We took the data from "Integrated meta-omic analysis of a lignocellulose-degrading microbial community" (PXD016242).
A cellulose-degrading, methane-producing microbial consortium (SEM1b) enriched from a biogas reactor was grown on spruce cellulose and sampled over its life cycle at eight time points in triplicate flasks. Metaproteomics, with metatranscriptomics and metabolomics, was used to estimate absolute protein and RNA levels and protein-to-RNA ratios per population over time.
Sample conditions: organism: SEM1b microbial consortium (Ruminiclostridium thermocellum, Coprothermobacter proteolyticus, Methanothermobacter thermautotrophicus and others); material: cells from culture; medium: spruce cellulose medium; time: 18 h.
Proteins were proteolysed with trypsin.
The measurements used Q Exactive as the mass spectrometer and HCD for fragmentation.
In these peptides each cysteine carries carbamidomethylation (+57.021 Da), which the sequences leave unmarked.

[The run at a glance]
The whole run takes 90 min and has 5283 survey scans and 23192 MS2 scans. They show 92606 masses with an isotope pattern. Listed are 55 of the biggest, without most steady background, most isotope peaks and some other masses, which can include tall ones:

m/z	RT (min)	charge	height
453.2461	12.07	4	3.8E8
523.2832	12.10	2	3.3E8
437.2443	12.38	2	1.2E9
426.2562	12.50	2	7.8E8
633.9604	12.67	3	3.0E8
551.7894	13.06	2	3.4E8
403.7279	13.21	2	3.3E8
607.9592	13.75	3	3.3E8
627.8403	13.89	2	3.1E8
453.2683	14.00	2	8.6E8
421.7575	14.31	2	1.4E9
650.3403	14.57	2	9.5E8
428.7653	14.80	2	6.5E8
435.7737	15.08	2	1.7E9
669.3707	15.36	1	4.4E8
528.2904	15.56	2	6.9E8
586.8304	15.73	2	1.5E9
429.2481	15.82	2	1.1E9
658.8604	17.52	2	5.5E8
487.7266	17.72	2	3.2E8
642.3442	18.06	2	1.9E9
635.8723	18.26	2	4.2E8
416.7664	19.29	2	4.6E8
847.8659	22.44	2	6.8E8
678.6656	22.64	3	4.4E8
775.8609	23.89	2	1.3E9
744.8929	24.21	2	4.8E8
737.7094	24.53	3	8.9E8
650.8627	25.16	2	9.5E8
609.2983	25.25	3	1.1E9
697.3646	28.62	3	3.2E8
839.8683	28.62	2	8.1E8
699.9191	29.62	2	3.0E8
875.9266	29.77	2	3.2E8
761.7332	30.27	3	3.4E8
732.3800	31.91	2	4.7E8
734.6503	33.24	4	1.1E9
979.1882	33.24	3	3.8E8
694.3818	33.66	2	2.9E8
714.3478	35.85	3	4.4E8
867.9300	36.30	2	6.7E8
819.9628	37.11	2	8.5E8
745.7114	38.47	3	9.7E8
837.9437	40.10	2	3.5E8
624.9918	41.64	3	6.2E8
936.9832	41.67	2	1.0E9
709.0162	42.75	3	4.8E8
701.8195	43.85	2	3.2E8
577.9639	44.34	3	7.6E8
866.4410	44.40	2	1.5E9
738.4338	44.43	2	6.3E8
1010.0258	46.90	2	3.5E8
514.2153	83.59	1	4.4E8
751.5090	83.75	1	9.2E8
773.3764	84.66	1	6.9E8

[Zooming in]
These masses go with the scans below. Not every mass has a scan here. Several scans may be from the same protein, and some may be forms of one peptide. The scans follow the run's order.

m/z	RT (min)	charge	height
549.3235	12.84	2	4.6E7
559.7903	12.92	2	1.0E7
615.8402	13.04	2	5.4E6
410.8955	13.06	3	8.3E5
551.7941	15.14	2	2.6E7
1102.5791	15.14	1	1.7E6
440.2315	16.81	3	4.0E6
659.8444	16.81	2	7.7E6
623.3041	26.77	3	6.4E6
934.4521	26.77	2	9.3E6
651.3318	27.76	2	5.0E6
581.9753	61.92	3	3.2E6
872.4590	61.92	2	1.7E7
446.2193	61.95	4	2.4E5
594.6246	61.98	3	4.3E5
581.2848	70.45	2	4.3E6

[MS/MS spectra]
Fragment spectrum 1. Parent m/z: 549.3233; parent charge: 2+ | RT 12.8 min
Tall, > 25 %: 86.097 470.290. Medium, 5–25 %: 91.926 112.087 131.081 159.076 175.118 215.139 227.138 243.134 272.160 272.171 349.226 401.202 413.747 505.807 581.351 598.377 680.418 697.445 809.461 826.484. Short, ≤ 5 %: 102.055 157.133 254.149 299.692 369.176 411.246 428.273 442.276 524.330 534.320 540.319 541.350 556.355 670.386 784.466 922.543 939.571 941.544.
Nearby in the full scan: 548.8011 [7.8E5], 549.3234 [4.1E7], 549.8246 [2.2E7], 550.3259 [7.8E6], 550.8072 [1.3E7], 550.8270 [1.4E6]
Marked peaks: imm L/I (86.097); imm E (102.055); imm R-NH3 (112.087); a2 (131.081); b2 (159.076); y1 (175.118); int IE-CO (215.139); int IE (243.134); b3-H2O (254.149); b3 (272.160); y2 (272.171); y5^2 (299.692); y6^2 (349.226); b4 (401.202); y3-NH3 (411.246); y3 (428.273); y8^2 (470.290); y9^2 (505.807); y4-NH3 (524.330); parent-H2O^2 (540.319); y5-NH3 (581.351); y5 (598.377); y6-NH3 (680.418); y6 (697.445); b8 (826.484); y8-NH3 (922.543); y8 (939.571)
Candidates:
- SAIEVGIRPR: high
From: Pyruvate carboxyltransferase (Cthe_3157, A3DK73, Acetivibrio thermocellus)

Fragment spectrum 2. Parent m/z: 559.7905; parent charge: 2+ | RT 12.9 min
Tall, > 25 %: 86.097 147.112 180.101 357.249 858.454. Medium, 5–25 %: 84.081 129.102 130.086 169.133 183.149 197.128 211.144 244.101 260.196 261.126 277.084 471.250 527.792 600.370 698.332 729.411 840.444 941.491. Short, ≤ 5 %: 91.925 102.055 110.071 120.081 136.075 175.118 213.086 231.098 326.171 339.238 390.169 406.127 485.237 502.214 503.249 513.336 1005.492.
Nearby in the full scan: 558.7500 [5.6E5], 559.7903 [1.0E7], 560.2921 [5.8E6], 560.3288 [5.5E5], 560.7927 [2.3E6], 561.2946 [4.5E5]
Marked peaks: imm K-NH3 (84.081); imm L/I (86.097); imm E (102.055); y1-H2O (129.102); y1-NH3 (130.086); y1 (147.112); int PI-CO (183.149); b2-CH4SO (197.128); int PI (211.144); y2 (260.196); b2 (261.126); int M[Oxidation]E (277.084); b3-CH4SO (326.171); y3-H2O (339.238); y3 (357.249); b3 (390.169); int M[Oxidation]EE (406.127); y9-CH4SO^2 (471.250); y9^2 (503.249); y5 (513.336); parent-CH4SO^2 (527.792); y6 (600.370); b7-CH4SO (698.332); y7 (729.411); y8-H2O (840.444); y8 (858.454); y9-CH4SO (941.491); y9 (1005.492)
Candidates:
- LM[Oxidation]EESGVPIK: high
From: Pyruvate carboxyltransferase (Cthe_3157, A3DK73, Acetivibrio thermocellus)

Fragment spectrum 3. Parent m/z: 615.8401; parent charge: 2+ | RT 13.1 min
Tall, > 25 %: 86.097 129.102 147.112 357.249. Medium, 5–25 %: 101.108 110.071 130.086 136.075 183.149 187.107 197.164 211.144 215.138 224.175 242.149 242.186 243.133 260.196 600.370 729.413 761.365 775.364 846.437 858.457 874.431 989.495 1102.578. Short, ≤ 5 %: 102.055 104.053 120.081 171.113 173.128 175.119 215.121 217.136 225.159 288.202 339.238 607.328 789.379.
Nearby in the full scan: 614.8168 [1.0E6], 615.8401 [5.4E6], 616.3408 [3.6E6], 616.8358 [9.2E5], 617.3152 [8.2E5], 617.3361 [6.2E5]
Relative to scan 2, this peptide measures about 112.10 Da heavier. Shared peaks include that scan's y1, y2, y3, y6, y7 and y8.
Marked peaks: imm L/I (86.097); a1 (101.108); imm E (102.055); imm M (104.053); y1-H2O (129.102); y1-NH3 (130.086); y1 (147.112); int PI-CO (183.149); int PI (211.144); b2-H2O (224.175); b2-NH3 (225.159); b2 (242.186); y2 (260.196); y3-H2O (339.238); y3 (357.249); y6 (600.370); parent-NH3^2 (607.328); y7 (729.413); b7 (775.364); a8 (846.437); y8 (858.457); b8 (874.431); y9 (989.495); y10 (1102.578)
Candidates:
- KLMEESGVPIK: high
From: Pyruvate carboxyltransferase (Cthe_3157, A3DK73, Acetivibrio thermocellus)

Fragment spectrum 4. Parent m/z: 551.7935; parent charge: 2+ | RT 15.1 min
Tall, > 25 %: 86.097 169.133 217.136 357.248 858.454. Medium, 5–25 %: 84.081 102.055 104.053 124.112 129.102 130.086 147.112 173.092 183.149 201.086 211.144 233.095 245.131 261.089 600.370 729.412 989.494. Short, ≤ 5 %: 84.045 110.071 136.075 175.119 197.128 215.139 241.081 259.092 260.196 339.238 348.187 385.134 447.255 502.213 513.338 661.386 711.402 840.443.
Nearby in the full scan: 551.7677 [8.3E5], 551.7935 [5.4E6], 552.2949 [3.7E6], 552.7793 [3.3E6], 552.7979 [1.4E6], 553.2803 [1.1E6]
Compared with scan 2, this peptide measures about 15.99 Da lighter. The peaks in common include that scan's y1, y2, y3, y5, y6, y7 and y8. Shifted by that mass: scan 2's b2 to 245.131, y9 to 989.494.
Marked peaks: imm E-H2O (84.045); imm K-NH3 (84.081); imm L/I (86.097); imm E (102.055); imm M (104.053); y1-H2O (129.102); y1-NH3 (130.086); y1 (147.112); int VP-CO (169.133); int PI-CO (183.149); int VP (197.128); int PI (211.144); a2 (217.136); int ME-CO (233.095); int EE-H2O (241.081); b2 (245.131); int EE (259.092); y2 (260.196); int ME (261.089); y3-H2O (339.238); y3 (357.248); y5 (513.338); y6 (600.370); y7-H2O (711.402); y7 (729.412); y8-H2O (840.443); y8 (858.454); y9 (989.494)
Candidates:
- LMEESGVPIK: high
From: Pyruvate carboxyltransferase (Cthe_3157, A3DK73, Acetivibrio thermocellus)

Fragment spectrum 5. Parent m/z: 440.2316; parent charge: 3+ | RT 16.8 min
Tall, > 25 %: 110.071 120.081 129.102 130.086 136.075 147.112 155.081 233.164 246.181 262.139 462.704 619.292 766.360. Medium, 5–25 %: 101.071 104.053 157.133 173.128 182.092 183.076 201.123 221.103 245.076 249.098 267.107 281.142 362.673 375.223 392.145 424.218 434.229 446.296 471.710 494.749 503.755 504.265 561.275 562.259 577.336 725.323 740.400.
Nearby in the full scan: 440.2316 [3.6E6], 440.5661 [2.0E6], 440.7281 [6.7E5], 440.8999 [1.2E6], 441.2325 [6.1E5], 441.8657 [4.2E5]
Marked peaks: a1 (101.071); imm M (104.053); imm H (110.071); y1-H2O (129.102); y1-NH3 (130.086); imm Y (136.075); y1 (147.112); int SI-CO (173.128); b2-H2O (182.092); b2-NH3 (183.076); int SI (201.123); y2 (246.181); int EH-H2O (249.098); int EH (267.107); b5-H2O^2 (281.142); b6-H2O^2 (362.673); b4-H2O (424.218); parent-H2O^3 (434.229); y4 (446.296); b8-H2O^2 (471.710); y8-H2O^2 (494.749); y8^2 (503.755); b5-H2O (561.275); b5-NH3 (562.259); y5 (577.336); b6-NH3 (725.323); y6 (740.400)
Candidates:
- QALEHYMSIVK: high
From: Pyruvate carboxyltransferase (Cthe_3157, A3DK73, Acetivibrio thermocellus)

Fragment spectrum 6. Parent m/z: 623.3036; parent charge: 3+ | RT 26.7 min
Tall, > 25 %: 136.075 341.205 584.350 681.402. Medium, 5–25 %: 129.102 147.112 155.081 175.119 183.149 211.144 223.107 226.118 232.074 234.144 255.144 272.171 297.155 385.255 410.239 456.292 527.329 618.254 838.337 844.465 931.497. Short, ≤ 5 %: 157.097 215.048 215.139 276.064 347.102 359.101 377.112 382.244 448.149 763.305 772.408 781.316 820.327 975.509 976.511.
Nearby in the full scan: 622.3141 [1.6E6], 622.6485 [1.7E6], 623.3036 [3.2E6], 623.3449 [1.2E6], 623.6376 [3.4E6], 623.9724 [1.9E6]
Marked peaks: int GV-CO (129.102); imm Y (136.075); int PG (155.081); int GV (157.097); y1 (175.119); int LP-CO (183.149); int LP (211.144); int TL (215.139); int PGA (226.118); b2 (232.074); y2-NH3 (255.144); y2 (272.171); int CD (276.064); int PGAA (297.155); y7^2 (341.205); b3 (347.102); int CDT-H2O (359.101); int CDT (377.112); y3 (385.255); int PGAAL (410.239); b4 (448.149); y4 (456.292); y5 (527.329); y6 (584.350); b6 (618.254); y7 (681.402); b7-H2O (763.305); b7 (781.316); b8-H2O (820.327); b8 (838.337); y8 (844.465); y9 (931.497)
Candidates:
- ACDTLGYGVSYPGAALPR: high
From: Pyruvate carboxyltransferase (Cthe_3157, A3DK73, Acetivibrio thermocellus)

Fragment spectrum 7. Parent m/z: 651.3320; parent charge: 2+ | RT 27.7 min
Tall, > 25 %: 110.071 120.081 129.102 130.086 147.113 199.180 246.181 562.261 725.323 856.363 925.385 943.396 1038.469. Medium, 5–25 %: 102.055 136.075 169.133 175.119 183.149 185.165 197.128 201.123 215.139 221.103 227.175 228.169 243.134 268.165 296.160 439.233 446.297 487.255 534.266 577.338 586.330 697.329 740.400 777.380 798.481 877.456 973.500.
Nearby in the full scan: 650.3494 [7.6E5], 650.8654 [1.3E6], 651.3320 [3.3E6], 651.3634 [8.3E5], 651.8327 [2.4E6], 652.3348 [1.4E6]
Relative to scan 5, this peptide measures about 17.02 Da lighter. Recurring here: scan 5's y1, y2, y4, y5 and y6.
Marked peaks: imm E (102.055); imm H (110.071); y1-H2O (129.102); y1-NH3 (130.086); imm Y (136.075); y1 (147.113); int SI (201.123); int LE-CO (215.139); y2-H2O (228.169); int LE (243.134); y2 (246.181); a3 (268.165); b3 (296.160); y7^2 (439.233); y4 (446.297); a5 (534.266); b5 (562.261); y5 (577.338); a6 (697.329); b6 (725.323); y6 (740.400); b7 (856.363); y7 (877.456); b8-H2O (925.385); b8 (943.396); b9-H2O (1038.469)
Candidates:
- [Gln->pyro-Glu]-QALEHYMSIVK: high
From: Pyruvate carboxyltransferase (Cthe_3157, A3DK73, Acetivibrio thermocellus)

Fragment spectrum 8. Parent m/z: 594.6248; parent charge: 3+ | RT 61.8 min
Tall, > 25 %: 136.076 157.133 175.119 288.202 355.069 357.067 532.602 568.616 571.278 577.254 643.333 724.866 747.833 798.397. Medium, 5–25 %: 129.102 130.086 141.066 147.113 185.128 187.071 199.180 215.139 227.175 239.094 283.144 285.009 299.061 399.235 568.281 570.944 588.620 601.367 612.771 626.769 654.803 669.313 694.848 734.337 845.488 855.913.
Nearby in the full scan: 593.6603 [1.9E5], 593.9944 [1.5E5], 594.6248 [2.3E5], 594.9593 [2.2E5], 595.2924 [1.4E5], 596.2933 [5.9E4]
Marked peaks: imm Y (136.076); y1 (175.119); b2 (187.071); y2 (288.202); y13^3 (532.602); y4 (568.281); y14^3 (570.944); parent-H2O^3 (588.620); y11^2 (643.333); y12^2 (724.866); y13^2 (798.397); y14^2 (855.913)
Candidates:
- ADFYGFVVPFAIELR with a calcium ion in place of two protons (+37.947 Da) (unlocalised): fairly high
From: Pyruvate carboxyltransferase (Cthe_3157, A3DK73, Acetivibrio thermocellus)

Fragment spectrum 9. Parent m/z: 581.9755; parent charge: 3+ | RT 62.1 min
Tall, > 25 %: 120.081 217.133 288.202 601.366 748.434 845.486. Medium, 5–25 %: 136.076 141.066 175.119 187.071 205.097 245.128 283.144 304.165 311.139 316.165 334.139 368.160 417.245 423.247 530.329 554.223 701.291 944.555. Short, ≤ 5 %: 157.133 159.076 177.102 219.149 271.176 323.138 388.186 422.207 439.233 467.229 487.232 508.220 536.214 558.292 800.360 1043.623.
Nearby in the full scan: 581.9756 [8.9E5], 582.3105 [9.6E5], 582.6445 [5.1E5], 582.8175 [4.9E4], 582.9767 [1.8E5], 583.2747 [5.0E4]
Relative to scan 8, the neutral mass is about 37.95 Da lighter. Recurring here: scan 8's b2, y1 and y2. Shifted by that mass, divided by the ion's charge: that scan's y4 to 530.329, y14^3 to 558.292.
Marked peaks: imm F (120.081); imm Y (136.076); a2 (159.076); y1 (175.119); int GF-CO (177.102); b2 (187.071); int GF (205.097); int PF-CO (217.133); int PF (245.128); y2-NH3 (271.176); int FY-CO (283.144); y2 (288.202); int GFV (304.165); int FY (311.139); int PFA (316.165); b3 (334.139); int FYG (368.160); y3 (417.245); y7^2 (423.247); int YGFV (467.229); y4 (530.329); b5-H2O (536.214); b5 (554.223); y14^3 (558.292); y5 (601.366); b6 (701.291); y6 (748.434); b7 (800.360); y7 (845.486); y8 (944.555); y9 (1043.623)
Candidates:
- ADFYGFVVPFAIELR: high
From: Pyruvate carboxyltransferase (Cthe_3157, A3DK73, Acetivibrio thermocellus)

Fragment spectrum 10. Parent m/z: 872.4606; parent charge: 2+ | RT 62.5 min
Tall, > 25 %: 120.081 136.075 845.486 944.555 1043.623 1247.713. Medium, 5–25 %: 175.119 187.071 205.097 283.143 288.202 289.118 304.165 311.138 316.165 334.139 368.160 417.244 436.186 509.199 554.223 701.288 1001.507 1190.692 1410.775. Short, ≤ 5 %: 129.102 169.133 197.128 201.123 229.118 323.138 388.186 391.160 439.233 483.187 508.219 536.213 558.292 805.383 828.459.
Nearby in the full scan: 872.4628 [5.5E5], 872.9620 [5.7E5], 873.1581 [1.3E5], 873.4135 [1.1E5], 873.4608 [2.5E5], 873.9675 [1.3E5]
Same neutral mass as scan 9, in a different charge state and at about the same time. Recurring here: scan 9's b5, b6, y1, y2, y3, y7, y8 and y9.
Marked peaks: imm F (120.081); imm Y (136.075); int VP-CO (169.133); y1 (175.119); b2 (187.071); int VP (197.128); int GF (205.097); int FY-CO (283.143); y2 (288.202); int GFV (304.165); int FY (311.138); int PFA (316.165); b3 (334.139); int FYG (368.160); y3 (417.244); int DFYG (483.187); b5-H2O (536.213); b5 (554.223); int PFAIE (558.292); b6 (701.288); y7-NH3 (828.459); y7 (845.486); y8 (944.555); y9 (1043.623); y10 (1190.692); y11 (1247.713); y12 (1410.775)
Candidates:
- ADFYGFVVPFAIELR: high
From: Pyruvate carboxyltransferase (Cthe_3157, A3DK73, Acetivibrio thermocellus)

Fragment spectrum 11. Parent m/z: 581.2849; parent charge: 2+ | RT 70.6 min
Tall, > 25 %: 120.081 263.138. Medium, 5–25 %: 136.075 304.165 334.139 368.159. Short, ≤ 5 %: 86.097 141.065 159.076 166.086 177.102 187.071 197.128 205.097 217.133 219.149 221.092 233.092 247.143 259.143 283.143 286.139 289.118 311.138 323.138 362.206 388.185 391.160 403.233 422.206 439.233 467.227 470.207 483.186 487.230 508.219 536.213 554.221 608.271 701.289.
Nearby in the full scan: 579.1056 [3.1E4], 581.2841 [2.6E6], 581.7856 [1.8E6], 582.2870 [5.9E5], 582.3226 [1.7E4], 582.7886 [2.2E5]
Compared with scan 9, this peptide measures about 582.35 Da lighter. Shared peaks include scan 9's b2, b3, b5 and b6. Shifted by that mass: that scan's y6 to 166.086 (y1 here), y7 to 263.138 (y2 here), y8 to 362.206 (y3 here).
Marked peaks: imm F (120.081); imm Y (136.075); a2 (159.076); y1 (166.086); int GF-CO (177.102); b2 (187.071); int VP (197.128); int GF (205.097); int FV-CO (219.149); int YG (221.092); int FV (247.143); y2 (263.138); int FY-CO (283.143); int GFV (304.165); int FY (311.138); b3 (334.139); y3 (362.206); int FYG (368.159); int GFVV (403.233); int YGFV (467.227); int DFYG (483.186); b5-H2O (536.213); b5 (554.221); b6 (701.289)
Candidates:
- ADFYGFVVPF: high
From: Pyruvate carboxyltransferase (Cthe_3157, A3DK73, Acetivibrio thermocellus)

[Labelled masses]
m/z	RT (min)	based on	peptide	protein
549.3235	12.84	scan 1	SAIEVGIRPR	Pyruvate carboxyltransferase (A3DK73)
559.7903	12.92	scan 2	LM[Oxidation]EESGVPIK	Pyruvate carboxyltransferase (A3DK73)
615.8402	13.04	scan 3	KLMEESGVPIK	Pyruvate carboxyltransferase (A3DK73)
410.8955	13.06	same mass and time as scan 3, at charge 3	KLMEESGVPIK	Pyruvate carboxyltransferase (A3DK73)
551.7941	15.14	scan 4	LMEESGVPIK	Pyruvate carboxyltransferase (A3DK73)
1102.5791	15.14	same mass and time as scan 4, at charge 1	LMEESGVPIK	Pyruvate carboxyltransferase (A3DK73)
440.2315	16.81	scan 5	QALEHYMSIVK	Pyruvate carboxyltransferase (A3DK73)
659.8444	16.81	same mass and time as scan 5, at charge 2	QALEHYMSIVK	Pyruvate carboxyltransferase (A3DK73)
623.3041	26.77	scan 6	ACDTLGYGVSYPGAALPR	Pyruvate carboxyltransferase (A3DK73)
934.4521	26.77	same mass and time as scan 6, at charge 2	ACDTLGYGVSYPGAALPR	Pyruvate carboxyltransferase (A3DK73)
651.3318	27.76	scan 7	[Gln->pyro-Glu]-QALEHYMSIVK	Pyruvate carboxyltransferase (A3DK73)
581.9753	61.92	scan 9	ADFYGFVVPFAIELR	Pyruvate carboxyltransferase (A3DK73)
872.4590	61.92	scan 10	ADFYGFVVPFAIELR	Pyruvate carboxyltransferase (A3DK73)
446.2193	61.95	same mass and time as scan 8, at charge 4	ADFYGFVVPFAIELR + a calcium ion in place of two protons (+37.947 Da) (site open)	Pyruvate carboxyltransferase (A3DK73)
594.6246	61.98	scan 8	ADFYGFVVPFAIELR + a calcium ion in place of two protons (+37.947 Da) (site open)	Pyruvate carboxyltransferase (A3DK73)
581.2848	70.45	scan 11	ADFYGFVVPF	Pyruvate carboxyltransferase (A3DK73)

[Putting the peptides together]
- Scans 1, 2, 3, 4, 5, 6, 7, 8, 9, 10 and 11: 7 peptides of Pyruvate carboxyltransferase (Cthe_3157, A3DK73, Acetivibrio thermocellus). These scans cover residues 167-187, 196-221 and 224-241 of its 459 residues.